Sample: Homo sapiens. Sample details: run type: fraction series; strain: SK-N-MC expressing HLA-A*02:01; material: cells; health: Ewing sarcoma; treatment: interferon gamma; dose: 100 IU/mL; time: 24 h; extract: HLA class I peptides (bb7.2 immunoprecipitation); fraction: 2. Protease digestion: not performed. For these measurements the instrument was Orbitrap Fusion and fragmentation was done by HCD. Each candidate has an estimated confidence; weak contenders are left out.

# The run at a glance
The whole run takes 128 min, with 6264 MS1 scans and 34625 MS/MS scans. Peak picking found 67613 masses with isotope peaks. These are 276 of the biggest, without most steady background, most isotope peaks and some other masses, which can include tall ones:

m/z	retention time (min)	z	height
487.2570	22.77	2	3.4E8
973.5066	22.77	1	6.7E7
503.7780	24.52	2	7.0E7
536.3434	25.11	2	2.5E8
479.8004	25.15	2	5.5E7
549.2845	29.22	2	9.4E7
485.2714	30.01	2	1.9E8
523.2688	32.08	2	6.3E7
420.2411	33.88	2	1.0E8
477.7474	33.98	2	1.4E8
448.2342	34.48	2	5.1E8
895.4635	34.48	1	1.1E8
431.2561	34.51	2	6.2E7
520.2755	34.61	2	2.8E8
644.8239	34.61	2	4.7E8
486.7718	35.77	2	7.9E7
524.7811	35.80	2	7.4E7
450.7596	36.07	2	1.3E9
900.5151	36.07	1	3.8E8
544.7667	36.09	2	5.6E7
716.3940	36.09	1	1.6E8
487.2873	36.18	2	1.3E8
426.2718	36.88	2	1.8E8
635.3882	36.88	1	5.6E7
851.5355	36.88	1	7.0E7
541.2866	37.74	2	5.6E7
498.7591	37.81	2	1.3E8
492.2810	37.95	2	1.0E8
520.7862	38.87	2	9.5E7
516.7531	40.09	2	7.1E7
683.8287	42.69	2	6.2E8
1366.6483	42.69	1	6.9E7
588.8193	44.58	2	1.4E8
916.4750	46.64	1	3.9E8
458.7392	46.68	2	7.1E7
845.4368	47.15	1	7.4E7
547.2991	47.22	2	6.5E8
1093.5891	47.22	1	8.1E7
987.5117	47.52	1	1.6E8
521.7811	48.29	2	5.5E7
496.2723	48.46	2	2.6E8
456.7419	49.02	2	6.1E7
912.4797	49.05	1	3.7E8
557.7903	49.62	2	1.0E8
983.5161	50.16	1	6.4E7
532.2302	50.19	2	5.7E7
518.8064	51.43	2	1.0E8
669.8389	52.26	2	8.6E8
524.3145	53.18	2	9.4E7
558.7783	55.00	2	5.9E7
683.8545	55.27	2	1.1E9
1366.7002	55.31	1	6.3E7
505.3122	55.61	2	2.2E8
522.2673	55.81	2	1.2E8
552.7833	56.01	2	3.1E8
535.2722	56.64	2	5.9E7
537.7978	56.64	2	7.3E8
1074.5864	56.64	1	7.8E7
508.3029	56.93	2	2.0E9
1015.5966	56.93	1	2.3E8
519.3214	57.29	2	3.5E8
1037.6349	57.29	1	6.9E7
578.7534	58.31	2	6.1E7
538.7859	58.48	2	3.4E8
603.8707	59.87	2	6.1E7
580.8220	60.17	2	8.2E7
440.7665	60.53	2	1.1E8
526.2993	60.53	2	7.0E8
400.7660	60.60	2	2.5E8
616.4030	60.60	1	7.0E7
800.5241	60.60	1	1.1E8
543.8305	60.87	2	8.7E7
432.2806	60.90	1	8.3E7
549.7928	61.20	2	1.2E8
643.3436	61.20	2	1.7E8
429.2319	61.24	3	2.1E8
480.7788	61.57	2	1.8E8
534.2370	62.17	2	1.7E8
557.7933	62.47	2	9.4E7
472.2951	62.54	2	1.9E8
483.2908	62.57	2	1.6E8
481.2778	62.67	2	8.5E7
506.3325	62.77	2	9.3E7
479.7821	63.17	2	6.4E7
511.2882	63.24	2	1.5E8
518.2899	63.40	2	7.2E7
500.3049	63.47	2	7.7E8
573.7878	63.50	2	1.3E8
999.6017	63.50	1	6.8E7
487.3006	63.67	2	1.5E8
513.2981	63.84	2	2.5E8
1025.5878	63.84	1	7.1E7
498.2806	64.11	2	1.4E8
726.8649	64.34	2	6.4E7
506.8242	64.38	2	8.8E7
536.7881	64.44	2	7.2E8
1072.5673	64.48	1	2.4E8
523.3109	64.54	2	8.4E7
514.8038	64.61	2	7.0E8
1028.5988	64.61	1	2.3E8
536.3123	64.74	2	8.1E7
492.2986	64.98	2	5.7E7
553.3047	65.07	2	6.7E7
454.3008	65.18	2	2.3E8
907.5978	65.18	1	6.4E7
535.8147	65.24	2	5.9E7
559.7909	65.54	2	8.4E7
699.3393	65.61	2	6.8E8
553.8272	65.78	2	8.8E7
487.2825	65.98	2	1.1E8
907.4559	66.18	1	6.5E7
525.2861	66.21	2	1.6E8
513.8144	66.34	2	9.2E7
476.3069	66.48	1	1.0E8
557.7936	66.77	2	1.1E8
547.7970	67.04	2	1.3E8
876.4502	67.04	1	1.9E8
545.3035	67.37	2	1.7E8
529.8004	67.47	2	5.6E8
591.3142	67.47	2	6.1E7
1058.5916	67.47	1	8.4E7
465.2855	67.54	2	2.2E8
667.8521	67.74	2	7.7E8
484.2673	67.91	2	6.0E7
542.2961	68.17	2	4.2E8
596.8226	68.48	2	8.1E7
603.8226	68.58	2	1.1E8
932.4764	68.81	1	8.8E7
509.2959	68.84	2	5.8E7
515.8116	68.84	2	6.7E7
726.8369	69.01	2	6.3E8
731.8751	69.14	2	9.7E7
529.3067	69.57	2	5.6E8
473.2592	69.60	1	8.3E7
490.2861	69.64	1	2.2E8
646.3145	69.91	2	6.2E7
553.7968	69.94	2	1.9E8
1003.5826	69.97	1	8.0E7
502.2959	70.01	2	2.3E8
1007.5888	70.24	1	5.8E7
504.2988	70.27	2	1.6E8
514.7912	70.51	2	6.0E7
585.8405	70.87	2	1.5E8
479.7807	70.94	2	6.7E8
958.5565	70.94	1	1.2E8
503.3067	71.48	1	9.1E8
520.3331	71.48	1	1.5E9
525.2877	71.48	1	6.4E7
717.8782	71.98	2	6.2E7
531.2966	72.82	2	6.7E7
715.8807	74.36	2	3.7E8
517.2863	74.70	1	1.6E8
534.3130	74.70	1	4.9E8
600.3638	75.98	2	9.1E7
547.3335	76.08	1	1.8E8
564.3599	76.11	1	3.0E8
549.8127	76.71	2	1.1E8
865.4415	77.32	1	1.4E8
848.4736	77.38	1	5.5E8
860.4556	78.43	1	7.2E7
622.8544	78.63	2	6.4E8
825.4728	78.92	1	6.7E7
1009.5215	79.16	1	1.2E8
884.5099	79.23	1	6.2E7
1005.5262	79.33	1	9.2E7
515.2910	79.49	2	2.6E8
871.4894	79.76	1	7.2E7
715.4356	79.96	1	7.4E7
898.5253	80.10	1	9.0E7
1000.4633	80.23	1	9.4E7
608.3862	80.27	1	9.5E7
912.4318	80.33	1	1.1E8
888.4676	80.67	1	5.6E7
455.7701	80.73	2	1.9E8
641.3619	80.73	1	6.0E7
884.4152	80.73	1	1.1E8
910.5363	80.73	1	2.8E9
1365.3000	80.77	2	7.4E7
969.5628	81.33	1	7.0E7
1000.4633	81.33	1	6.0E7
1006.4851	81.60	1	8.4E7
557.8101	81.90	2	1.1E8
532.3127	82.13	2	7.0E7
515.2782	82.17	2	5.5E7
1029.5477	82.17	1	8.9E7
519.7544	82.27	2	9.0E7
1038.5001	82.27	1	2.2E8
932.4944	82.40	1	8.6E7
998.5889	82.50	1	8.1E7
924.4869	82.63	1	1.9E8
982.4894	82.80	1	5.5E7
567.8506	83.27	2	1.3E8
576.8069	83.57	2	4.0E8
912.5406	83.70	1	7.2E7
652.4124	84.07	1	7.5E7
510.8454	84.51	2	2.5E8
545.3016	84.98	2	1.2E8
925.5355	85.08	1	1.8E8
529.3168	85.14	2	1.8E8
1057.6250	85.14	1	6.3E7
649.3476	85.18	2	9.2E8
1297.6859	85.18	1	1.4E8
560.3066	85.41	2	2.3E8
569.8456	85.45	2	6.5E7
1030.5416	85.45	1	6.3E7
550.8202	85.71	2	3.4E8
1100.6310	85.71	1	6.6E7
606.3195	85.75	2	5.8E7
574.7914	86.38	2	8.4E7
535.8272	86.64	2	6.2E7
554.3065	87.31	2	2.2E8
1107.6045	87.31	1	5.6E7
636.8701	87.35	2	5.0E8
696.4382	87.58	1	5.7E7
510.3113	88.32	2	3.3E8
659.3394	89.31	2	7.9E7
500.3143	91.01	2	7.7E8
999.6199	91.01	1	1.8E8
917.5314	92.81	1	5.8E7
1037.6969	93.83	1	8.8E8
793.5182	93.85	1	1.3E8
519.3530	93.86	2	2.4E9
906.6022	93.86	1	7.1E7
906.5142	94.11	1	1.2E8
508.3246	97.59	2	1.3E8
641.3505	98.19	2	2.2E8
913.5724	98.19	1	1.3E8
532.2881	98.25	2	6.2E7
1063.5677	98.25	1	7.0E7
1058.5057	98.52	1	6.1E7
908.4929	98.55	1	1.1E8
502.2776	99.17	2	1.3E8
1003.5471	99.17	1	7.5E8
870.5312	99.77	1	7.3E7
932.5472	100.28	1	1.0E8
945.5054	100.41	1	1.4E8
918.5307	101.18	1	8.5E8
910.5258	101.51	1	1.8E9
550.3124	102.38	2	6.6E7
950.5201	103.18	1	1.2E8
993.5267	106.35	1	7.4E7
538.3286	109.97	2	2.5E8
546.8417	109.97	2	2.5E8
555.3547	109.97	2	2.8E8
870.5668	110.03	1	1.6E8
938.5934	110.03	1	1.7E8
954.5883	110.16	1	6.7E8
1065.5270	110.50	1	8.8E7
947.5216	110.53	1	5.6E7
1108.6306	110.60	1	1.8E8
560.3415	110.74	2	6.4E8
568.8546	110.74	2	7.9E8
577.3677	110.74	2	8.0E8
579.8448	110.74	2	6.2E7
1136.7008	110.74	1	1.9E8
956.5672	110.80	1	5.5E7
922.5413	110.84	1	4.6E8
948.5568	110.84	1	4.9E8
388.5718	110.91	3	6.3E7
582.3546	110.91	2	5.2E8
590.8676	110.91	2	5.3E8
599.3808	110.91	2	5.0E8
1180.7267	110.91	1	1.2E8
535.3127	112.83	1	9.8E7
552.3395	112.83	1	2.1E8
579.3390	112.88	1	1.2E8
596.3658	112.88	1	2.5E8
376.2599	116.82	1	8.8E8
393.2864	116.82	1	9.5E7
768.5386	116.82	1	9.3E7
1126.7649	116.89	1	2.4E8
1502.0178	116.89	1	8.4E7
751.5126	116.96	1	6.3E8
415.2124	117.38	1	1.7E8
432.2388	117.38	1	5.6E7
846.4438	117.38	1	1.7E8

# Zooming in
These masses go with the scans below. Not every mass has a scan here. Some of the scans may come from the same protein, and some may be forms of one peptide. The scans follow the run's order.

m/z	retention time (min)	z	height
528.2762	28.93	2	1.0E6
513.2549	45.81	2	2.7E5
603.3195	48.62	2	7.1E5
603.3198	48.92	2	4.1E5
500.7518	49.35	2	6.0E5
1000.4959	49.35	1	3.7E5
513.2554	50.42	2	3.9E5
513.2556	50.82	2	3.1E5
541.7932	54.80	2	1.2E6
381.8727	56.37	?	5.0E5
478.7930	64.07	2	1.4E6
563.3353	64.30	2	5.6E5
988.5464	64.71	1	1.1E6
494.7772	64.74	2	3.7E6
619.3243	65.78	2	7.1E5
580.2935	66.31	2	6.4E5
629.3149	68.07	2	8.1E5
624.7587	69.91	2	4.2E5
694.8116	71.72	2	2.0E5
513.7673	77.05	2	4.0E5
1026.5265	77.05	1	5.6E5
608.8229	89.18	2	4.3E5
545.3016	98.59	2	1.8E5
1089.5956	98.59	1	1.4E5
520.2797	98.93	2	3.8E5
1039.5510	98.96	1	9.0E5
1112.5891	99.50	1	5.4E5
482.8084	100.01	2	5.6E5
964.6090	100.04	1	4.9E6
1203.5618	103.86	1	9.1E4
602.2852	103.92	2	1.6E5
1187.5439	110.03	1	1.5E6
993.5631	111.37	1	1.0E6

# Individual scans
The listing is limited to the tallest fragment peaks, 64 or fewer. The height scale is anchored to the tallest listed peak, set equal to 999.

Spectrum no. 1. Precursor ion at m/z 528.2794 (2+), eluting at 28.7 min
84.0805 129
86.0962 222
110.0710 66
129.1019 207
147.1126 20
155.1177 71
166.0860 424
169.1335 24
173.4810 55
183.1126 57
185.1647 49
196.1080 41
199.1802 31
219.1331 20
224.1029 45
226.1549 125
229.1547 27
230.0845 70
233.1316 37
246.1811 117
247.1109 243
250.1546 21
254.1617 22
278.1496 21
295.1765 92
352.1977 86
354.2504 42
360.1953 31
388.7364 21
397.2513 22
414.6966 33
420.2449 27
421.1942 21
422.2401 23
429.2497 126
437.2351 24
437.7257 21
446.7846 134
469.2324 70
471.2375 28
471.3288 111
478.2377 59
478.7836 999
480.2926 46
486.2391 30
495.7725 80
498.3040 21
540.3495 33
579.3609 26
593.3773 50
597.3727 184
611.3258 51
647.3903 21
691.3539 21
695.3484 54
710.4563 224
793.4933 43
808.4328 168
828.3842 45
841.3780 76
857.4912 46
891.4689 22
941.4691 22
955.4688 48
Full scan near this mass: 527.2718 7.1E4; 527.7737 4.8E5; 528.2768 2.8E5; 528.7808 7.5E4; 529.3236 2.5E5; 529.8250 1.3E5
Likeliest peptide: no confident match

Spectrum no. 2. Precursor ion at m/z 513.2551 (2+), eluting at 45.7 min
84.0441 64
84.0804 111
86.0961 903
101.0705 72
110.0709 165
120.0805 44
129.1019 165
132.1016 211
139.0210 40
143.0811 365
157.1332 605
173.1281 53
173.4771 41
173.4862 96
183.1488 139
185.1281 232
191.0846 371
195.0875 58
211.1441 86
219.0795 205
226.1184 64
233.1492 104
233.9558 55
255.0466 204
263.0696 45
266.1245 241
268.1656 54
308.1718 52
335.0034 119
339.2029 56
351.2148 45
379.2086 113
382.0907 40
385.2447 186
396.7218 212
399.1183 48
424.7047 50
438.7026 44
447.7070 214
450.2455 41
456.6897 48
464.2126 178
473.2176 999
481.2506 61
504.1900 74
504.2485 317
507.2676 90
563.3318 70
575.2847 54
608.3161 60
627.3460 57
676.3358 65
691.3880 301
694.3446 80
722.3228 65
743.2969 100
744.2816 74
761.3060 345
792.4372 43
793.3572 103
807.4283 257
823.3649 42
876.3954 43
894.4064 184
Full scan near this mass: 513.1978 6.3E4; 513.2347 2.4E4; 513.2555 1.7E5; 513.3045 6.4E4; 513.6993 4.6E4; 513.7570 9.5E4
Likeliest peptide: SMLKDM[Oxidation]ATI - 99%
Explained peaks: 86.10 [immonium L/I] | 191.08 [a2] | 504.25 [prec-H2O^2] | 807.43 [y7] | 447.71 [b8^2] | 132.10 [y1] | 219.08 [b2] | 894.41 [b8] | 84.08 [immonium K-NH3] | 233.15 [y2] | 793.36 [b7] | 694.34 [y6] | 676.34 [y6-H2O] | 722.32 [b6] | 575.28 [b5] | 438.70 [b8-H2O^2] | 876.40 [b8-H2O]

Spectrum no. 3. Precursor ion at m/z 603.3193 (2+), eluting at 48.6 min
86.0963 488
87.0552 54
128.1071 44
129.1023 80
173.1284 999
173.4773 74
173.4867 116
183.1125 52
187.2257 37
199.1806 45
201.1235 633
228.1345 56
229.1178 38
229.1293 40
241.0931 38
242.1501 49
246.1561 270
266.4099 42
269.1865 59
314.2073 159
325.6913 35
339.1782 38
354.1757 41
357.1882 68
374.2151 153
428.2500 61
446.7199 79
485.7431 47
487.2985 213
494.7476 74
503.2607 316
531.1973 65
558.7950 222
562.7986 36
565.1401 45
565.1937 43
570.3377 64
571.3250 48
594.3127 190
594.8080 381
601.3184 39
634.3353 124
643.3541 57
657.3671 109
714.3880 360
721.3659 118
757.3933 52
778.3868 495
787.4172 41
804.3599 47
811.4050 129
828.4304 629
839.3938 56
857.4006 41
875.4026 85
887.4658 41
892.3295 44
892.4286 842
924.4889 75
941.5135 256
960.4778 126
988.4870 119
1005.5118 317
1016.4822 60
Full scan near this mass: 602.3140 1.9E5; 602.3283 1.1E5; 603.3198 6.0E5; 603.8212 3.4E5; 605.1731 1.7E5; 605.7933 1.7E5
Likeliest peptide: SLLNGSM[Oxidation]LQRA - 99%
Explained peaks: 173.13 [a2] | 892.43 [y8] | 201.12 [b2] | 828.43 [y8-CH4SO] | 778.39 [y7] | 86.10 [immonium L/I] | 594.81 [prec-NH3^2] | 714.39 [y7-CH4SO] | 1005.51 [y9] | 503.26 [y9^2] | 246.16 [y2] | 941.51 [y9-CH4SO] | 558.80 [b10^2] | 487.30 [y4] | 594.31 [prec-H2O^2] | 314.21 [b3] | 374.22 [y3] | 960.48 [b9] | 634.34 [y5] | 988.49 [y9-NH3] | 721.37 [y6] | 657.37 [y6-CH4SO] | 875.40 [y8-NH3] | 446.72 [y8^2] | 494.75 [y9-NH3^2] | 357.19 [y3-NH3] | 570.34 [y5-CH4SO] | 428.25 [b4] | 228.13 [int(LN)] | 87.06 [immonium N] | 183.11 [b2-H2O] | 242.15 [int(LQ)] | 229.13 [y2-NH3]

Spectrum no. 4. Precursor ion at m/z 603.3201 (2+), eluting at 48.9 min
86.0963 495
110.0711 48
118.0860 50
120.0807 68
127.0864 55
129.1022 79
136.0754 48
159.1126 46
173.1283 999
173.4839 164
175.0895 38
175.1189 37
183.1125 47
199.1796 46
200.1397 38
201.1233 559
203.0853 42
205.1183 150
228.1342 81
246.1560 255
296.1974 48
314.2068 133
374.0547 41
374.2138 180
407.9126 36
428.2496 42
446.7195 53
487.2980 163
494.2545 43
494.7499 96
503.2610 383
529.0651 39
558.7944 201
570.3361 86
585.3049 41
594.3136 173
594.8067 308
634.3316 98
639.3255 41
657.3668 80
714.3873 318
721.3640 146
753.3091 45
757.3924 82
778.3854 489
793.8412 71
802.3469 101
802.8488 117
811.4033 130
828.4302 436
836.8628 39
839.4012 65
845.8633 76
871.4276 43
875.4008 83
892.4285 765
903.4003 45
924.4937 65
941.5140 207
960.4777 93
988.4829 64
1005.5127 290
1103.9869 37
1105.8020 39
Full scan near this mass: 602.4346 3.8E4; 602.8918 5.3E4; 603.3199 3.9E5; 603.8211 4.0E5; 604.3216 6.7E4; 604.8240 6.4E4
Same precursor as scan 3 and at about the same time. The peaks in common include scan 3's y4, y5, y6, y7, y8, y8^2, y9 and y9^2.
Likeliest peptide: SLLNGSM[Oxidation]LQRA - 99%
Explained peaks: 173.13 [a2] | 892.43 [y8] | 201.12 [b2] | 86.10 [immonium L/I] | 778.39 [y7] | 828.43 [y8-CH4SO] | 503.26 [y9^2] | 714.39 [y7-CH4SO] | 594.81 [prec-NH3^2] | 1005.51 [y9] | 246.16 [y2] | 941.51 [y9-CH4SO] | 558.79 [b10^2] | 374.21 [y3] | 594.31 [prec-H2O^2] | 487.30 [y4] | 721.36 [y6] | 314.21 [b3] | 634.33 [y5] | 494.75 [y9-NH3^2] | 960.48 [b9] | 570.34 [y5-CH4SO] | 875.40 [y8-NH3] | 228.13 [int(LN)] | 657.37 [y6-CH4SO] | 988.48 [y9-NH3] | 446.72 [y8^2] | 296.20 [b3-H2O] | 183.11 [b2-H2O] | 494.25 [y9-H2O^2] | 428.25 [b4] | 200.14 [int(LN-CO)]

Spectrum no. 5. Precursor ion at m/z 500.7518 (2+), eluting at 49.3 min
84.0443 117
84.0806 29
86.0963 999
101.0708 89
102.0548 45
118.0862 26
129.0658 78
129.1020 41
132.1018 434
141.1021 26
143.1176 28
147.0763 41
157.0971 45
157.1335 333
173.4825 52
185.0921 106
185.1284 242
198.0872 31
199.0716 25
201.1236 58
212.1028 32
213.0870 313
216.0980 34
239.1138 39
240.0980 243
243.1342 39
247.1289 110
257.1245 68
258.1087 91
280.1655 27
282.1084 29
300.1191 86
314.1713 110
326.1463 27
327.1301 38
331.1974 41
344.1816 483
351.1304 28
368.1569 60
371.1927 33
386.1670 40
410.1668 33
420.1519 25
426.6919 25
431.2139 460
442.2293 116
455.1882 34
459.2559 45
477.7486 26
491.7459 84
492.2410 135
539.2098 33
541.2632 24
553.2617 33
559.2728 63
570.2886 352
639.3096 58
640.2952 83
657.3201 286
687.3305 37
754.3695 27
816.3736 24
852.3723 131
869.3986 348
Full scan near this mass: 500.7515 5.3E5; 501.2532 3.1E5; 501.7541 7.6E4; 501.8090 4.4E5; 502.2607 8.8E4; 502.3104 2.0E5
Likeliest peptide: ALEQQSPDI - 99%
Explained peaks: 86.10 [immonium L/I] | 344.18 [y3] | 431.21 [y4] | 132.10 [y1] | 570.29 [b5] | 869.40 [b8] | 157.13 [a2] | 213.09 [int(PD)] | 657.32 [b6] | 240.10 [int(EQ-H2O)] | 185.13 [b2] | 492.24 [prec-NH3^2] | 852.37 [b8-NH3] | 84.04 [immonium E-H2O] | 442.23 [b4] | 247.13 [y2] | 314.17 [b3] | 185.09 [int(SP)] | 258.11 [int(EQ)] | 101.07 [immonium Q] | 300.12 [int(SPD)] | 491.75 [prec-H2O^2] | 640.30 [b6-NH3] | 257.12 [int(QQ)] | 559.27 [y5] | 368.16 [int(EQQ-H2O)] | 639.31 [b6-H2O] | 157.10 [int(SP-CO)] | 102.05 [immonium E] | 386.17 [int(EQQ)] | 243.13 [int(LE)] | 687.33 [y6] | 216.10 [int(QS)] | 371.19 [int(LEQ)] | 553.26 [b5-NH3] | 198.09 [int(QS-H2O)] | 282.11 [int(SPD-H2O)] | 754.37 [b7] | 816.37 [y7] | 541.26 [y5-H2O]

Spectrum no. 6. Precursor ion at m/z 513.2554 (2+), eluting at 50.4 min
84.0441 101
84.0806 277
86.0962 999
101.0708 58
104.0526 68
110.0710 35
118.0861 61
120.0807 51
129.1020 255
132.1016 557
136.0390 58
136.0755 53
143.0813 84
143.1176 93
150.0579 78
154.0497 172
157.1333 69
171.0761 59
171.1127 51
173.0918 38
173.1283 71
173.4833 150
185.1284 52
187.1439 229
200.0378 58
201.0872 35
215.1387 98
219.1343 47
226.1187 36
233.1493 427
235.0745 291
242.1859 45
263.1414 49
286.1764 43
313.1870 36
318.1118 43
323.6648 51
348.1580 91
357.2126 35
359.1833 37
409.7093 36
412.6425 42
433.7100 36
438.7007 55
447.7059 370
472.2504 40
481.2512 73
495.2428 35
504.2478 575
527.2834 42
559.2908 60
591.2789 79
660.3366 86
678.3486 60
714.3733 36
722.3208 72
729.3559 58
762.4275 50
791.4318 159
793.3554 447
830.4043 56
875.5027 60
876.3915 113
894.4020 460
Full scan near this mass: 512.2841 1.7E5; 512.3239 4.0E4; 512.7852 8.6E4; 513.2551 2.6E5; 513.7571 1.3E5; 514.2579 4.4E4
The same precursor as scan 2, but 5 min later. A modification may sit on another residue here, which would move the fragments between the two sites. Recurring here: that scan's b6, b7, b8, b8^2, y1 and y2.
Likeliest peptide: SM[Oxidation]LKDMATI - 99%
Explained peaks: 86.10 [immonium L/I] | 504.25 [prec-H2O^2] | 132.10 [y1] | 894.40 [b8] | 793.36 [b7] | 233.15 [y2] | 447.71 [b8^2] | 235.07 [b2] | 84.08 [immonium K-NH3] | 791.43 [y7] | 876.39 [b8-H2O] | 215.14 [y2-H2O] | 348.16 [b3] | 660.34 [y6-H2O] | 591.28 [b5] | 481.25 [prec-CH4SO^2] | 722.32 [b6] | 104.05 [immonium M] | 678.35 [y6] | 171.08 [b2-CH4SO] | 729.36 [b7-CH4SO] | 830.40 [b8-CH4SO] | 438.70 [b8-H2O^2] | 242.19 [int(LK)] | 318.11 [int(DMA)] | 286.18 [y3-H2O] | 527.28 [b5-CH4SO] | 173.09 [int(AT)] | 357.21 [int(LKD)]

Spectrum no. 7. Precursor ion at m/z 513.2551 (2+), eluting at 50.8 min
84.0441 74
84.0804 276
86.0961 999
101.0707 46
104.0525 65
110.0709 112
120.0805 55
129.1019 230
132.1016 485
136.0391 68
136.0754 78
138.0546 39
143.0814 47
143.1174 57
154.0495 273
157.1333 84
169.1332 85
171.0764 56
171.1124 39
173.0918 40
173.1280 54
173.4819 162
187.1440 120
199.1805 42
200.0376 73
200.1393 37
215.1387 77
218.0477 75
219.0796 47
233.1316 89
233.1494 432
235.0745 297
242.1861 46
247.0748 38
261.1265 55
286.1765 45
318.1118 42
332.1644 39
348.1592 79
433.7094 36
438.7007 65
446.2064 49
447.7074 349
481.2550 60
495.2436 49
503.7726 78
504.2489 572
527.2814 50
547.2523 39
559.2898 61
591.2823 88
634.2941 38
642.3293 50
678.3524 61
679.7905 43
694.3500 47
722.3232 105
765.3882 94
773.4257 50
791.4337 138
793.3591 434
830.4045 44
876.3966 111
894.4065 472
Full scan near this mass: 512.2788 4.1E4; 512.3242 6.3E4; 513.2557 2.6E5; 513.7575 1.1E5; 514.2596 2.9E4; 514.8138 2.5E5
The same precursor as scan 2, but 5 min later. A modification may sit on another residue here, which would move the fragments between the two sites. The peaks in common include that scan's b6, b7, b8, b8^2, y1 and y2.
Likeliest peptide: SM[Oxidation]LKDMATI - 99%
Explained peaks: 86.10 [immonium L/I] | 504.25 [prec-H2O^2] | 132.10 [y1] | 894.41 [b8] | 793.36 [b7] | 233.15 [y2] | 447.71 [b8^2] | 235.07 [b2] | 84.08 [immonium K-NH3] | 791.43 [y7] | 876.40 [b8-H2O] | 722.32 [b6] | 233.13 [int(M[Oxidation]L-CO)] | 591.28 [b5] | 348.16 [b3] | 215.14 [y2-H2O] | 438.70 [b8-H2O^2] | 104.05 [immonium M] | 678.35 [y6] | 481.26 [prec-CH4SO^2] | 171.08 [b2-CH4SO] | 261.13 [int(M[Oxidation]L)] | 527.28 [b5-CH4SO] | 773.43 [y7-H2O] | 446.21 [int(KDMA)] | 219.08 [int(DM-CO)] | 242.19 [int(LK)] | 286.18 [y3-H2O] | 830.40 [b8-CH4SO] | 318.11 [int(DMA)] | 173.09 [int(AT)] | 247.07 [int(DM)]

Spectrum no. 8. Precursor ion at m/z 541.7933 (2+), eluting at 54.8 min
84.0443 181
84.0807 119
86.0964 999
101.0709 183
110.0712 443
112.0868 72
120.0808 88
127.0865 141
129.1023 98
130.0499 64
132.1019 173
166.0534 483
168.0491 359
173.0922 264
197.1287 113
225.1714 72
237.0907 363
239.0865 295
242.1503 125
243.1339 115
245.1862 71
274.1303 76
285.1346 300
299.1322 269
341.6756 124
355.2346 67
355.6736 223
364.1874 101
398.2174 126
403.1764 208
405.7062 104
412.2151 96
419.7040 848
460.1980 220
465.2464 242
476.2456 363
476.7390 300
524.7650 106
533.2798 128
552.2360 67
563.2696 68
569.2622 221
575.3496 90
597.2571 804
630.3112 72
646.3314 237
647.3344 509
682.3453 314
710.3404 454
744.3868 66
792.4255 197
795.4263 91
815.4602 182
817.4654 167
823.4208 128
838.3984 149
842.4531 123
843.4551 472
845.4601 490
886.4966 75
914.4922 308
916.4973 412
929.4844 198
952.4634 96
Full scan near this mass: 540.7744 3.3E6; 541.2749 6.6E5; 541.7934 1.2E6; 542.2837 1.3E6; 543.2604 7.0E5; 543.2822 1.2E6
Likeliest peptide: RMDGHIQLI - 99%
Explained peaks: 86.10 [immonium L/I] | 419.70 [b7^2] | 597.26 [b5] | 710.34 [b6] | 110.07 [immonium H] | 476.25 [b8^2] | 682.35 [a6] | 299.13 [b5^2] | 355.67 [b6^2] | 569.26 [a5] | 460.20 [b4] | 403.18 [b3] | 101.07 [immonium Q] | 84.04 [immonium Q-NH3] | 132.10 [y1] | 838.40 [b7] | 533.28 [prec-NH3^2] | 398.22 [y7^2] | 112.09 [immonium R-NH3] | 245.19 [y2] | 355.23 [y3-H2O]
Probably co-isolated: GPHDRFIEL [z=2] - 563.27 [b5] | 792.43 [y6] | 823.42 [b7] | 929.48 [y7] | 952.46 [b8]

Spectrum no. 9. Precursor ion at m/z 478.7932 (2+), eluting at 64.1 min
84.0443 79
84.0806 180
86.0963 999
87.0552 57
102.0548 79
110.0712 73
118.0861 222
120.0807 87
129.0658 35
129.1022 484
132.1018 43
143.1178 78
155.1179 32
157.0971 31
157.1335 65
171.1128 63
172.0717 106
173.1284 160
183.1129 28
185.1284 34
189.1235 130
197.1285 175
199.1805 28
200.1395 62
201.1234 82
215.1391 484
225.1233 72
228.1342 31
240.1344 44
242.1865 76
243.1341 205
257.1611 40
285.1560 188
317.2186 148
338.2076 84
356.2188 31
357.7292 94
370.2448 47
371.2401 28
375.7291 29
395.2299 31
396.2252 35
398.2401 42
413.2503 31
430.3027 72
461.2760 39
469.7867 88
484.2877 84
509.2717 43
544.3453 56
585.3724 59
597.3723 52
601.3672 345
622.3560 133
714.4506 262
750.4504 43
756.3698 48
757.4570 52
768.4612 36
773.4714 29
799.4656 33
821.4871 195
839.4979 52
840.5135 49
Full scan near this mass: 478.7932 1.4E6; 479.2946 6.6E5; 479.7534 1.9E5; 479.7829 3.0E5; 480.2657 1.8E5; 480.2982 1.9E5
Likeliest peptide: ELLGNLKAV - 99%
Explained peaks: 86.10 [immonium L/I] | 215.14 [a2] | 601.37 [y6] | 714.45 [y7] | 118.09 [y1] | 243.13 [b2] | 821.49 [b8-H2O] | 285.16 [int(LGN)] | 84.08 [immonium K-NH3] | 317.22 [y3] | 622.36 [b6-H2O] | 189.12 [y2] | 172.07 [int(GN)] | 357.73 [y7^2] | 469.79 [prec-H2O^2] | 338.21 [b3-H2O] | 102.05 [a1] | 84.04 [immonium E-H2O] | 242.19 [int(LK)] | 430.30 [y4] | 225.12 [b2-H2O] | 171.11 [y2-H2O] | 200.14 [int(KA)] | 87.06 [immonium N] | 544.35 [y5] | 839.50 [b8] | 509.27 [b5-H2O] | 750.45 [b7-H2O] | 398.24 [int(LLGN)] | 768.46 [b7] | 395.23 [b4-H2O] | 413.25 [int(GNLK)] | 356.22 [b3] | 228.13 [int(NL)] | 375.73 [b7-H2O^2]

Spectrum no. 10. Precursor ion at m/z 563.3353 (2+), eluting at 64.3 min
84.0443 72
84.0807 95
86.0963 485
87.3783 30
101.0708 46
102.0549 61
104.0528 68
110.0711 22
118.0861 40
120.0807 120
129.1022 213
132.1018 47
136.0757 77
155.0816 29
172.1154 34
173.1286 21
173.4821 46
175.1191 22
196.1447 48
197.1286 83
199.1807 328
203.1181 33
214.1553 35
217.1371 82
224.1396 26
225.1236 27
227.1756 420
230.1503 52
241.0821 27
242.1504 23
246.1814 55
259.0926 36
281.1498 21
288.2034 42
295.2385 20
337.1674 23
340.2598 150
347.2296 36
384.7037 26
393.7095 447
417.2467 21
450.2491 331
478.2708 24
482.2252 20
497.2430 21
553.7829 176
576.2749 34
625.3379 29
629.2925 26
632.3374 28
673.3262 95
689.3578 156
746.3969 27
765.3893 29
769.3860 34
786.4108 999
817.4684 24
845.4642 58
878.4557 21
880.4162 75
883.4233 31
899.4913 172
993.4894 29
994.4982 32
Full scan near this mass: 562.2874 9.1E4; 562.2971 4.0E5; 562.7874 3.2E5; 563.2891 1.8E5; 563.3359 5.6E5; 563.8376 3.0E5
Likeliest peptide: LLLPGSQERL - 99%
Explained peaks: 786.41 [y7] | 86.10 [immonium L/I] | 393.71 [y7^2] | 227.18 [b2] | 450.25 [y8^2] | 199.18 [a2] | 899.49 [y8] | 689.36 [y6] | 340.26 [b3] | 84.04 [immonium E-H2O] | 102.05 [immonium E] | 132.10 [y1] | 101.07 [immonium Q] | 288.20 [y2] | 769.39 [y7-NH3] | 155.08 [int(PG)] | 632.34 [y5] | 384.70 [y7-H2O^2] | 417.25 [y3]

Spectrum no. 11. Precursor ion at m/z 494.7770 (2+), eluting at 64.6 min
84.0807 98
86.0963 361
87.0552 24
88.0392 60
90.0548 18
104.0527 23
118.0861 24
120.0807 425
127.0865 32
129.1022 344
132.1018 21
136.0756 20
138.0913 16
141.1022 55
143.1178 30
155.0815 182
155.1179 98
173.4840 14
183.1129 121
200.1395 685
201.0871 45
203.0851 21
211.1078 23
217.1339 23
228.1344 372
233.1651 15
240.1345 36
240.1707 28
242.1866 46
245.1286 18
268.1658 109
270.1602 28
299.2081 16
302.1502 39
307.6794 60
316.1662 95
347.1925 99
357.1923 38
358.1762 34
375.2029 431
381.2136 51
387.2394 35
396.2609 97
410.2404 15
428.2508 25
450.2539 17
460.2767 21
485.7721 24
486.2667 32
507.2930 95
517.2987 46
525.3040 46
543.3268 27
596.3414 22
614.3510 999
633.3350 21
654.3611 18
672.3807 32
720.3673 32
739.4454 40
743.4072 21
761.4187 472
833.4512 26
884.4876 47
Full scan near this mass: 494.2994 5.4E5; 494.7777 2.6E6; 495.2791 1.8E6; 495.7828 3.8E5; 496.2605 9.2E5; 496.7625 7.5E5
Likeliest peptide: NLFPGLKEA - 99%
Explained peaks: 614.35 [y6] | 200.14 [a2] | 761.42 [y7] | 375.20 [b3] | 120.08 [immonium F] | 228.13 [b2] | 86.10 [immonium L/I] | 155.08 [int(PG)] | 268.17 [int(PGL)] | 347.19 [y3] | 84.08 [immonium K-NH3] | 396.26 [int(PGLK)] | 307.68 [y6^2] | 381.21 [y7^2] | 517.30 [y5] | 242.19 [int(LK)] | 525.30 [int(PGLKE)] | 201.09 [y2-H2O] | 302.15 [int(FPG)] | 357.19 [b3-H2O] | 358.18 [b3-NH3] | 486.27 [prec-NH3^2] | 127.09 [int(PG-CO)] | 428.25 [int(GLKE)] | 485.77 [prec-H2O^2] | 87.06 [a1] | 217.13 [int(FP-CO)] | 211.11 [b2-NH3] | 596.34 [y6-H2O] | 460.28 [y4] | 743.41 [y7-H2O] | 90.05 [y1] | 245.13 [int(FP)] | 450.25 [b8^2] | 299.21 [int(GLK)]

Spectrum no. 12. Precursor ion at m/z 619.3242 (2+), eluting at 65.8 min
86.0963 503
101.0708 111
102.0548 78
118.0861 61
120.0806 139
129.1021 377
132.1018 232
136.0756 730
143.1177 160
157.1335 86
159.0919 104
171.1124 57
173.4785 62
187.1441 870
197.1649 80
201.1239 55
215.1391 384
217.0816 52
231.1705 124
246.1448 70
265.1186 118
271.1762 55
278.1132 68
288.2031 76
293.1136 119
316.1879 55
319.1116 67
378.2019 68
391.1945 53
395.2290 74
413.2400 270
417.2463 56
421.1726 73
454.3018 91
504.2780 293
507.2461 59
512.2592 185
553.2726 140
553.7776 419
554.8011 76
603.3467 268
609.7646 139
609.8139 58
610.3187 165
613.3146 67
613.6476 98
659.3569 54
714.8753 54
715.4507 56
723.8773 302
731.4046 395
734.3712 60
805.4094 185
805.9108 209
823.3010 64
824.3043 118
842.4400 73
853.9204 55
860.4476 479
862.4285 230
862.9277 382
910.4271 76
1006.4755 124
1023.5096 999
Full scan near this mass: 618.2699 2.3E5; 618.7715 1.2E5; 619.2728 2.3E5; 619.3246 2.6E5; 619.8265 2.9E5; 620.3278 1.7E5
Likeliest peptide: TLYEQVSERL - 99%
Explained peaks: 1023.51 [y8] | 187.14 [a2] | 136.08 [immonium Y] | 86.10 [immonium L/I] | 860.45 [y7] | 553.78 [b9^2] | 731.40 [y6] | 215.14 [b2] | 504.28 [y4] | 603.35 [y5] | 132.10 [y1] | 512.26 [y8^2] | 610.32 [prec-H2O^2] | 1006.48 [y8-NH3] | 293.11 [int(YE)] | 265.12 [int(YE-CO)] | 101.07 [immonium Q] | 102.05 [immonium E] | 288.20 [y2] | 421.17 [int(YEQ)] | 842.44 [y7-H2O] | 378.20 [b3] | 734.37 [b6] | 507.25 [b4] | 417.25 [y3] | 271.18 [y2-NH3] | 217.08 [int(SE)]

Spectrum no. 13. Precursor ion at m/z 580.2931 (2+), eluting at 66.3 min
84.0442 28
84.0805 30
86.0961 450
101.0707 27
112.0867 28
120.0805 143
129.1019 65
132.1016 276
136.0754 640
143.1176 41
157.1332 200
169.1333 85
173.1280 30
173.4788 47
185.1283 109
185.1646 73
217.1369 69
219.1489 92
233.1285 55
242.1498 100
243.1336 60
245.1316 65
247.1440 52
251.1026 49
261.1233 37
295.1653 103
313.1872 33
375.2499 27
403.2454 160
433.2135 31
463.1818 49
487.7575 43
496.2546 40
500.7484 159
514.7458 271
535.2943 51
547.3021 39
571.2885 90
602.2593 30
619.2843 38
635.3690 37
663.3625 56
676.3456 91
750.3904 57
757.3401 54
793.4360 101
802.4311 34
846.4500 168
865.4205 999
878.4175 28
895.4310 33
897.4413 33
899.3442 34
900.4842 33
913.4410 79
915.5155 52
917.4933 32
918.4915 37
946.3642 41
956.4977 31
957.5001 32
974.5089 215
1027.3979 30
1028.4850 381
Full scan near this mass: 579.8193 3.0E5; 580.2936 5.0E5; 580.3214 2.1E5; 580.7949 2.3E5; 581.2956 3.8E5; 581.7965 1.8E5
Likeliest peptide: FVRPYSDYL - 99%
Explained peaks: 865.42 [b7] | 136.08 [immonium Y] | 86.10 [immonium L/I] | 1028.49 [b8] | 132.10 [y1] | 514.75 [b8^2] | 403.25 [b3] | 120.08 [immonium F] | 295.17 [y2] | 219.15 [a2] | 571.29 [prec-H2O^2] | 913.44 [y7] | 750.39 [b6] | 663.36 [b5] | 233.13 [int(PY-CO)] | 757.34 [y6] | 247.14 [b2] | 251.10 [int(YS)] | 463.18 [int(PYSD)] | 635.37 [a5] | 261.12 [int(PY)] | 895.43 [y7-H2O] | 433.21 [b7^2] | 112.09 [immonium R-NH3] | 375.25 [a3]

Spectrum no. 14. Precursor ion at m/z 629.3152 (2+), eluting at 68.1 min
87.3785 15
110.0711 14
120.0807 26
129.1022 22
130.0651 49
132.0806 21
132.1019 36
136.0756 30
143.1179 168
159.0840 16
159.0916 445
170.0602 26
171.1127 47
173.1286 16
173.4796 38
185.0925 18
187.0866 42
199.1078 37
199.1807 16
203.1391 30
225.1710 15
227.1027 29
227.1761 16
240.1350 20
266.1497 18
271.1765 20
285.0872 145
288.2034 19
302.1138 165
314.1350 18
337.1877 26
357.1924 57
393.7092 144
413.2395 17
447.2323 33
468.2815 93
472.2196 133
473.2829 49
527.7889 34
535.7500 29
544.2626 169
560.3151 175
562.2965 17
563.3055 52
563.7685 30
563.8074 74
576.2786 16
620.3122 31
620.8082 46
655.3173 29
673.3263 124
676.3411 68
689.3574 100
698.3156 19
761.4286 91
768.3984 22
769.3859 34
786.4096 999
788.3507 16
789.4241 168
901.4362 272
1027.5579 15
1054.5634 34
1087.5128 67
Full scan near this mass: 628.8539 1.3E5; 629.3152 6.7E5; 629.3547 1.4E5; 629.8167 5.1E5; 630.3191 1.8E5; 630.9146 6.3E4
Likeliest peptide: GLWDPESGQRL - 99%
Explained peaks: 786.41 [y7] | 159.09 [immonium W] | 901.44 [y8] | 560.32 [y5] | 544.26 [y9^2] | 143.12 [a2] | 302.11 [int(WD)] | 393.71 [y7^2] | 472.22 [b4] | 689.36 [y6] | 1087.51 [y9] | 357.19 [b3] | 473.28 [y4] | 171.11 [b2] | 620.81 [prec-H2O^2 13C] | 199.11 [int(PE-CO)] | 132.10 [y1] | 769.39 [y7-NH3] | 620.31 [prec-H2O^2] | 563.77 [b10^2] | 655.32 [int(PESGQR)] | 535.75 [y9-NH3^2] | 227.10 [int(PE)] | 768.40 [y7-H2O] | 271.18 [y2-NH3] | 288.20 [y2] | 698.32 [b6] | 314.14 [int(PES)]

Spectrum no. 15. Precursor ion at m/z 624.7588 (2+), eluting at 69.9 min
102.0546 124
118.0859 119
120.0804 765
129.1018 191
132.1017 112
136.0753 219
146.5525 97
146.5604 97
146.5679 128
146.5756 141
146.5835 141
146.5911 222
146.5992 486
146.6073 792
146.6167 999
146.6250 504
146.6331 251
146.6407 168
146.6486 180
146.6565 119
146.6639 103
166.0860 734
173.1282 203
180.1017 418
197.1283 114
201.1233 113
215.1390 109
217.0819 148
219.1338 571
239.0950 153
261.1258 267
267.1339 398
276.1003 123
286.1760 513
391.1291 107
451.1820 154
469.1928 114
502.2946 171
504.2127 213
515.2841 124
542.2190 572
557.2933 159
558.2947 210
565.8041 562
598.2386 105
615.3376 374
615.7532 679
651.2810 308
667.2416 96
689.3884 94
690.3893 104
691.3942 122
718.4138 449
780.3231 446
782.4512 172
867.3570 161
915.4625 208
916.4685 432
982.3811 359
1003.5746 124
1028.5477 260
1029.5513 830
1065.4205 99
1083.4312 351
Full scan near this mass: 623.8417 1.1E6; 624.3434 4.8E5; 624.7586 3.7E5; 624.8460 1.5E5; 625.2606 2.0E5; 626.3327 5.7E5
Likeliest peptide: IM[Oxidation]QDFESDTF - 99%
Explained peaks: 120.08 [immonium F] | 166.09 [y1] | 615.75 [prec-H2O^2] | 780.32 [b6] | 267.13 [y2] | 982.38 [b8] | 1083.43 [b9] | 651.28 [b5] | 261.13 [b2] | 504.21 [b4] | 867.36 [b7] | 451.18 [y4-H2O] | 102.05 [immonium E] | 197.13 [b2-CH4SO] | 469.19 [y4] | 391.13 [int(M[Oxidation]QD)] | 598.24 [y5] | 1065.42 [b9-H2O]

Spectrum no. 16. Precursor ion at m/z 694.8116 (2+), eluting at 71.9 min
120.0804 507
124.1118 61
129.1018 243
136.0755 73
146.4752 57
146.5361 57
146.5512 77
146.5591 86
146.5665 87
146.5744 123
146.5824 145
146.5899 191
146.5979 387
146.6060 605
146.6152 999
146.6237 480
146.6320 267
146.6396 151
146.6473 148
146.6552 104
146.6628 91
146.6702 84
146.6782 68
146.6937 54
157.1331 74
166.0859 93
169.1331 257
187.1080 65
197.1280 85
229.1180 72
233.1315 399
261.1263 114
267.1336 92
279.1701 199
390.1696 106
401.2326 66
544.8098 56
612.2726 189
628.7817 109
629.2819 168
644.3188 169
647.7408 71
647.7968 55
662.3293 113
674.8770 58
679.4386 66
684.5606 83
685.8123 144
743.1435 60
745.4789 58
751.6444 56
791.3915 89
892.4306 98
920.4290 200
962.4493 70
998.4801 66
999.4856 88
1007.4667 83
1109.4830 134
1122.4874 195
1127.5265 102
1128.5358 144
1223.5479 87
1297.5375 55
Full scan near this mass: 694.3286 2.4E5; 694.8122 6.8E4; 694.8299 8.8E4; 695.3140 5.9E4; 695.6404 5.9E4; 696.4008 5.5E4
Compared with scan 15, this peptide measures about 140.11 Da heavier. Shared peaks include that scan's y1 and y2. Shifted by that mass: that scan's b2 to 401.23 (b3 here), b4 to 644.32 (b5 here), b5 to 791.39 (b6 here), b6 to 920.43 (b7 here), b7 to 1007.47 (b8 here).
Likeliest peptide: RIMQDFESDTF - 99%
Explained peaks: 120.08 [immonium F] | 920.43 [b7] | 1122.49 [b9] | 612.27 [b10^2] | 644.32 [b5] | 685.81 [prec-H2O^2] | 892.43 [a7] | 166.09 [y1] | 267.13 [y2] | 791.39 [b6] | 1007.47 [b8] | 401.23 [b3]

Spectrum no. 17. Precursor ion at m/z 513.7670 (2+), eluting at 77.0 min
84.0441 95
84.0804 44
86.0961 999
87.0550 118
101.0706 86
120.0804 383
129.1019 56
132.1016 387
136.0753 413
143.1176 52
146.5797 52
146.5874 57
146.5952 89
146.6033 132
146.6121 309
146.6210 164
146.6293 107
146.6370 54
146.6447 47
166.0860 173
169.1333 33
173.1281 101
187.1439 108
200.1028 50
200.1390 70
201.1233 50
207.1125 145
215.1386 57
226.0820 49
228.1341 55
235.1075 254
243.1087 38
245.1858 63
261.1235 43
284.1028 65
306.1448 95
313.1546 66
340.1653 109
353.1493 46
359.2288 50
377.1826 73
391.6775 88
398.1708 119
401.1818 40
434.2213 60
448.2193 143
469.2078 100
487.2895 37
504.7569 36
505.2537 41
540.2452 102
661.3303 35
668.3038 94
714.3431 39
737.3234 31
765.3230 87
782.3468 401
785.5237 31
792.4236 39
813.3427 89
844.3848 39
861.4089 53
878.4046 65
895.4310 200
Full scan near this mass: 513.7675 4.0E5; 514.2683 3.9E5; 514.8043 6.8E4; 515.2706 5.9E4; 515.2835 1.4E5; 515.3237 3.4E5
Likeliest peptide: YAYAAQNLL - 99%
Explained peaks: 86.10 [immonium L/I] | 136.08 [immonium Y] | 782.35 [b7] | 132.10 [y1] | 235.11 [b2] | 895.43 [b8] | 207.11 [a2] | 398.17 [b3] | 87.06 [immonium N] | 540.25 [b5] | 469.21 [b4] | 84.04 [immonium Q-NH3] | 306.14 [int(AYA)] | 668.30 [b6] | 765.32 [b7-NH3] | 101.07 [immonium Q] | 377.18 [int(AYAA)] | 200.14 [int(NL-CO)] | 878.40 [b8-NH3] | 245.19 [y2] | 228.13 [int(NL)] | 359.23 [y3] | 200.10 [int(AQ)] | 505.25 [prec-NH3^2] | 792.42 [y7] | 243.11 [int(QN)] | 487.29 [y4] | 504.76 [prec-H2O^2]

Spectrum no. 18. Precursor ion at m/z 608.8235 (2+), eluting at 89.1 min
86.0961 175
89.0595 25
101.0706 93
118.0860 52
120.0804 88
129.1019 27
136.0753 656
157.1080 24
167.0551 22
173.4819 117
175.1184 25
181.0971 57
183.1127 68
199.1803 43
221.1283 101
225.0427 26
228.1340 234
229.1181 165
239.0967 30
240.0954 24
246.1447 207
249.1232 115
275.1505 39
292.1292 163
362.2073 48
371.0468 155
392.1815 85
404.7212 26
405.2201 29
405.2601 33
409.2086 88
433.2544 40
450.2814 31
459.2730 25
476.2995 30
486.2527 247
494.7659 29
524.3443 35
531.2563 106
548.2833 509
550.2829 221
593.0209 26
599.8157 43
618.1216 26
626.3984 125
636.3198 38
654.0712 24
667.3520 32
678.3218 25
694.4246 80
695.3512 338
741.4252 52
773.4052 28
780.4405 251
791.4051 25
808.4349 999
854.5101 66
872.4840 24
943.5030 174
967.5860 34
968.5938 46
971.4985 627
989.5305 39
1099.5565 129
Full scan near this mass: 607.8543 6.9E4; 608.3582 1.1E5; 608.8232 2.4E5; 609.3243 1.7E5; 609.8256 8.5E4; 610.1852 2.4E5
Likeliest peptide: RYIDFLYQV - 99%
Explained peaks: 808.43 [b6] | 136.08 [immonium Y] | 971.50 [b7] | 548.28 [b4] | 695.35 [b5] | 780.44 [a6] | 486.25 [b7^2] | 228.13 [y2-H2O] | 550.28 [b8^2] | 246.14 [y2] | 86.10 [immonium L/I] | 943.50 [a7] | 229.12 [y2-NH3] | 292.13 [int(YQ)] | 1099.56 [b8] | 531.26 [b4-NH3] | 101.07 [immonium Q] | 120.08 [immonium F] | 409.21 [y3] | 392.18 [y3-NH3] | 118.09 [y1] | 599.82 [prec-H2O^2] | 433.25 [b3] | 405.26 [a3] | 667.35 [a5] | 404.72 [b6^2] | 678.32 [b5-NH3] | 791.41 [b6-NH3]

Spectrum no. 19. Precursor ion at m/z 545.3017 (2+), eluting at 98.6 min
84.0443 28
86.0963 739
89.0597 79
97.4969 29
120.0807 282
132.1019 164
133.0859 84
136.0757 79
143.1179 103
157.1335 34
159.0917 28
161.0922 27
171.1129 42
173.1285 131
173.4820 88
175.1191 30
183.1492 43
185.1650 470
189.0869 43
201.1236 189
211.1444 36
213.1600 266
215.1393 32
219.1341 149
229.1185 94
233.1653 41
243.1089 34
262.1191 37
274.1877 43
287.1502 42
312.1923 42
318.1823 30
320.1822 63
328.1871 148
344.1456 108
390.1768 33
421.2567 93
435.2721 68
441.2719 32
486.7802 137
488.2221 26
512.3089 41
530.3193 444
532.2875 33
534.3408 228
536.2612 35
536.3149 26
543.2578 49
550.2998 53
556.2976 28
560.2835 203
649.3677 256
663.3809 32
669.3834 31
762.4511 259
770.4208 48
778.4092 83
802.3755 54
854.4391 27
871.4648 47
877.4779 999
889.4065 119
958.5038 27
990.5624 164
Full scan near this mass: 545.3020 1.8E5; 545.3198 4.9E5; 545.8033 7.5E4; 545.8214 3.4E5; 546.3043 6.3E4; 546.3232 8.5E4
Likeliest peptide: GLFNQPLTSL - 99%
Explained peaks: 86.10 [immonium L/I] | 530.32 [y5] | 120.08 [immonium F] | 560.28 [b5] | 201.12 [y2-H2O] | 132.10 [y1] | 219.13 [y2] | 143.12 [a2] | 320.18 [y3] | 543.26 [b5-NH3] | 770.42 [b7] | 871.46 [b8] | 312.19 [int(PLT)] | 171.11 [b2] | 512.31 [y5-H2O] | 390.18 [int(FNQ)] | 532.29 [a5] | 318.18 [b3] | 84.04 [immonium Q-NH3] | 854.44 [b8-NH3] | 958.50 [b9]
Probably co-isolated: VLDLDLFRV [z=2] - 213.16 [b2] | 274.19 [y2] | 328.19 [b3] | 421.26 [y3] | 441.27 [b4] | 534.34 [y4] | 556.30 [b5] | 649.37 [y5] | 669.38 [b6] | 762.45 [y6] | 877.48 [y7] | 990.56 [y8]

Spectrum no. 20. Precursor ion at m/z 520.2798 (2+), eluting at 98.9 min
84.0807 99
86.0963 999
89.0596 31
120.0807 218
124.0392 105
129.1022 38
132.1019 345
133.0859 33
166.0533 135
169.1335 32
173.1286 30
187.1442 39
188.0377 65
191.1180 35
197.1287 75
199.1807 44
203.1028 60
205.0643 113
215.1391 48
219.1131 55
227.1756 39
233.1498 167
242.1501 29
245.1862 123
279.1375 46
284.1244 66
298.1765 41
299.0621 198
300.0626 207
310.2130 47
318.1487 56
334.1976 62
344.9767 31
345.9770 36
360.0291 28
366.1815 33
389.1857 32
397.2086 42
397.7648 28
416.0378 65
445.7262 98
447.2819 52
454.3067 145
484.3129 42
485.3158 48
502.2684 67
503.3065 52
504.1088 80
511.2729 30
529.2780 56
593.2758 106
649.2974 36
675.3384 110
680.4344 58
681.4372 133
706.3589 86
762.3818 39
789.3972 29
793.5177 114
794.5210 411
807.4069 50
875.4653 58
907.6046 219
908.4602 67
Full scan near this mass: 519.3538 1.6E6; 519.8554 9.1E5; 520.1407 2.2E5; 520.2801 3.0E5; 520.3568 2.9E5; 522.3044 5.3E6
Likeliest peptide: GM[Oxidation]LAGFITTL - 99%
Explained peaks: 86.10 [immonium L/I] | 132.10 [y1] | 120.08 [immonium F] | 233.15 [y2] | 205.06 [b2] | 593.28 [b6] | 706.36 [b7] | 908.46 [b9] | 334.20 [y3] | 318.15 [b3] | 529.28 [b6-CH4SO] | 447.28 [y4] | 807.41 [b8] | 215.14 [y2-H2O] | 389.19 [b4] | 511.27 [prec-H2O^2] | 242.15 [int(LAG)] | 789.40 [b8-H2O]

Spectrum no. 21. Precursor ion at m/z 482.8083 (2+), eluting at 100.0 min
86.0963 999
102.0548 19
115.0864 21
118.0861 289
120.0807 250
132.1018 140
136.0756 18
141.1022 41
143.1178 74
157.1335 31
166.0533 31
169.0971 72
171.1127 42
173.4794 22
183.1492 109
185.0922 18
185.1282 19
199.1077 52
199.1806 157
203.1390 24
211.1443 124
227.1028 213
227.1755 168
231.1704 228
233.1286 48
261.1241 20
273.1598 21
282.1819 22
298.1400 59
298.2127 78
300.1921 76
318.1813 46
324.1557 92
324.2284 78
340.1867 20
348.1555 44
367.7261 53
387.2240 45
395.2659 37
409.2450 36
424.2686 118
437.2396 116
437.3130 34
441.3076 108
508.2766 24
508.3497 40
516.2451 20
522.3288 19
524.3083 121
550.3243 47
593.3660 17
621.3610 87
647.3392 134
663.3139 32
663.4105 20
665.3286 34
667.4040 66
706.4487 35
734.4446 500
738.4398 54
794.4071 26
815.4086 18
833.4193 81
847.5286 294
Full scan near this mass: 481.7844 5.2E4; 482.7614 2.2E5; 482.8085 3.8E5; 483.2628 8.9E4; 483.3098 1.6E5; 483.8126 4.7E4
Likeliest peptide: LLAPEPLLV - 99%
Explained peaks: 86.10 [immonium L/I] | 734.44 [b7] | 847.53 [b8] | 118.09 [y1] | 231.17 [y2] | 227.10 [int(PE)] | 227.18 [b2] | 199.18 [a2] | 211.14 [int(PL)] | 524.31 [b5] | 437.24 [int(PEPL)] | 183.15 [int(PL-CO)] | 441.31 [y4] | 324.16 [int(PEP)] | 621.36 [b6] | 298.21 [b3] | 324.23 [int(PLL)] | 169.10 [int(AP)] | 667.40 [y6] | 298.14 [int(APE)] | 738.44 [y7] | 199.11 [int(PE-CO)] | 550.32 [int(PEPLL)] | 141.10 [int(AP-CO)] | 395.27 [b4] | 706.45 [a7] | 157.13 [int(LA-CO)] | 282.18 [int(LAP)] | 340.19 [int(EPL)] | 102.05 [immonium E] | 185.13 [int(LA)] | 593.37 [a6]
Probably co-isolated: GLFPYSPAL [z=2] - 132.10 [y1] | 171.11 [b2] | 203.14 [y2] | 300.19 [y3] | 318.18 [b3] | 387.22 [y4] | 647.34 [y6] | 665.33 [b6] | 794.41 [y7] | 833.42 [b8]

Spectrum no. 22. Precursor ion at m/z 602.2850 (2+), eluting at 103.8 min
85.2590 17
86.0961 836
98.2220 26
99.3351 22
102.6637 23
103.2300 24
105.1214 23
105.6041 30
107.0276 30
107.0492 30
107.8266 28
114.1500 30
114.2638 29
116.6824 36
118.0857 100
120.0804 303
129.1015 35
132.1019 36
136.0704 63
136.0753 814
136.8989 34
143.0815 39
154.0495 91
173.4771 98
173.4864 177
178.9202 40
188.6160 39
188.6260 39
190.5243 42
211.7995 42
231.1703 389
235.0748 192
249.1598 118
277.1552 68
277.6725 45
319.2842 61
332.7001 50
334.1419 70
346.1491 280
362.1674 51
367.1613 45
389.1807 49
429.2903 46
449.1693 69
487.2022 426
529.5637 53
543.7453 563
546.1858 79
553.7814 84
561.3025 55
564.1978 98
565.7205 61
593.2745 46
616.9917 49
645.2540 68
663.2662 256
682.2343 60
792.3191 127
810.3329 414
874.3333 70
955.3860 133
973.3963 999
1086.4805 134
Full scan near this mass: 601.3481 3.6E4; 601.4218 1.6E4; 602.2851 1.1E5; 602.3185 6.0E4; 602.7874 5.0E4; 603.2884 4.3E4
Likeliest peptide: SM[Oxidation]VDDVFYIV - 99%
Explained peaks: 973.40 [b8] | 86.10 [immonium L/I] | 136.08 [immonium Y] | 810.33 [b7] | 231.17 [y2] | 120.08 [immonium F] | 663.27 [b6] | 235.07 [b2] | 1086.48 [b9] | 955.39 [b8-H2O] | 792.32 [b7-H2O] | 249.16 [int(YI-CO)] | 118.09 [y1] | 564.20 [b5] | 546.19 [b5-H2O] | 334.14 [b3] | 449.17 [b4] | 277.16 [int(YI)] | 645.25 [b6-H2O] | 593.27 [prec-H2O^2]

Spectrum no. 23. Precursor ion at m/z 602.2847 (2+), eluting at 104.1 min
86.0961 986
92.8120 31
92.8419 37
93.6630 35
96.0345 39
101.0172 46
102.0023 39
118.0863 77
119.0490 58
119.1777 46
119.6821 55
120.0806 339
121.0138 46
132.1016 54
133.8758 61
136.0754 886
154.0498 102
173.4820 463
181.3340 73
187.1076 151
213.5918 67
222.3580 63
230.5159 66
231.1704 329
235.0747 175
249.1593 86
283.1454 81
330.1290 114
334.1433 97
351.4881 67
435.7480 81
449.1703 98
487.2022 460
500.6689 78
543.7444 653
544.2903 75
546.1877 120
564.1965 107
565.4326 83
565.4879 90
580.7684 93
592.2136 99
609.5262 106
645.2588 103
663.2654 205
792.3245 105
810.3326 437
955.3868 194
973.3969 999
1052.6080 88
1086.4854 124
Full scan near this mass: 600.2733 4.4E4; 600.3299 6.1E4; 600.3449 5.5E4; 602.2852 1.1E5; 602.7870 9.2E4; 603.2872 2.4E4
Same precursor as scan 22 and at about the same time. Recurring here: that scan's b4, b5, b6, b7, b8, b9, y1 and y2.
Likeliest peptide: SM[Oxidation]VDDVFYIV - 99%
Explained peaks: 973.40 [b8] | 86.10 [immonium L/I] | 136.08 [immonium Y] | 810.33 [b7] | 120.08 [immonium F] | 231.17 [y2] | 663.27 [b6] | 955.39 [b8-H2O] | 235.07 [b2] | 1086.49 [b9] | 546.19 [b5-H2O] | 330.13 [int(VDD)] | 564.20 [b5] | 792.32 [b7-H2O] | 645.26 [b6-H2O] | 449.17 [b4] | 334.14 [b3] | 118.09 [y1]

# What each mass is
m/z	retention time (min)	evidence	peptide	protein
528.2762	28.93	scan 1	unassigned	-
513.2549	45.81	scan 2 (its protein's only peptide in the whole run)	SMLKDM[Oxidation]ATI	ERN1 (rests on one peptide)
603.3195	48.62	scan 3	SLLNGSM[Oxidation]LQRA	CIZ1
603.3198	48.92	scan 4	SLLNGSM[Oxidation]LQRA	CIZ1
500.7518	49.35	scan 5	ALEQQSPDI	MAT2A (or a close relative)
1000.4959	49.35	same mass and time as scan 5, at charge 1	ALEQQSPDI	MAT2A (or a close relative)
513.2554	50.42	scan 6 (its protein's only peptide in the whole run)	SM[Oxidation]LKDMATI	ERN1 (rests on one peptide)
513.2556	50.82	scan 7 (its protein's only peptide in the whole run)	SM[Oxidation]LKDMATI	ERN1 (rests on one peptide)
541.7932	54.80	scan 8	RMDGHIQLI	BBS2
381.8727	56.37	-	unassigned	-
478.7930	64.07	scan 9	ELLGNLKAV	BBS2
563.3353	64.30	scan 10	LLLPGSQERL	EPPK1
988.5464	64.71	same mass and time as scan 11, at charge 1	NLFPGLKEA	COPB2
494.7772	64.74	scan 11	NLFPGLKEA	COPB2
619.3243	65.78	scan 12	TLYEQVSERL	TEP1
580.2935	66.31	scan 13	FVRPYSDYL	CCNT1
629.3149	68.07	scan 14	GLWDPESGQRL	TEP1
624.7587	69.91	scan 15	IM[Oxidation]QDFESDTF	DHFR (or a close relative)
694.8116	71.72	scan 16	RIMQDFESDTF	DHFR (or a close relative)
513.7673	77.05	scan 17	YAYAAQNLL	CCNT1
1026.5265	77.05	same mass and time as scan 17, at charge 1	YAYAAQNLL	CCNT1
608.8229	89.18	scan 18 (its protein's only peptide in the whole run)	RYIDFLYQV	TWIST1 (or a close relative) (rests on one peptide)
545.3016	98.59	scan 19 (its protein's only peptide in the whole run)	GLFNQPLTSL	NAB1 (rests on one peptide)
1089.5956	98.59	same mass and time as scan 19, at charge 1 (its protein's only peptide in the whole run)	GLFNQPLTSL	NAB1 (rests on one peptide)
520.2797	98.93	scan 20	GM[Oxidation]LAGFITTL	TMEM242
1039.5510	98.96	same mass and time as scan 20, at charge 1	GM[Oxidation]LAGFITTL	TMEM242
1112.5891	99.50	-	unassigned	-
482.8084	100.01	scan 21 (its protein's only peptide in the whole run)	LLAPEPLLV	ERAP1 (rests on one peptide)
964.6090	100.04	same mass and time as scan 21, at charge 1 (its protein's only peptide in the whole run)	LLAPEPLLV	ERAP1 (rests on one peptide)
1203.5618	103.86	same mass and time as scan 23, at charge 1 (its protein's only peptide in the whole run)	SM[Oxidation]VDDVFYIV	COG4 (rests on one peptide)
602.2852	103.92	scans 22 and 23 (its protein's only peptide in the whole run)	SM[Oxidation]VDDVFYIV	COG4 (rests on one peptide)
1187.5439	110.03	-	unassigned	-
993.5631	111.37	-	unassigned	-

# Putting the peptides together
- Scans 8 and 9: 2 peptides of BBSome complex member BBS2 (BBS2, Q9BXC9). These scans cover residues 298-306 and 667-675 of its 721 residues.
- Scans 12 and 14: 2 peptides of Telomerase protein component 1 (TEP1, Q99973). These scans cover residues 1376-1385 and 2131-2141 of its 2627 residues.
- Scans 13 and 17: 2 peptides of Cyclin-T1 (CCNT1, O60563). These scans cover residues 418-426 and 683-691 of its 726 residues.
- Scans 15 and 16: 2 peptides of Dihydrofolate reductase (DHFR, P00374). These scans cover residues 138-148 of its 187 residues. Each could also come from a close relative.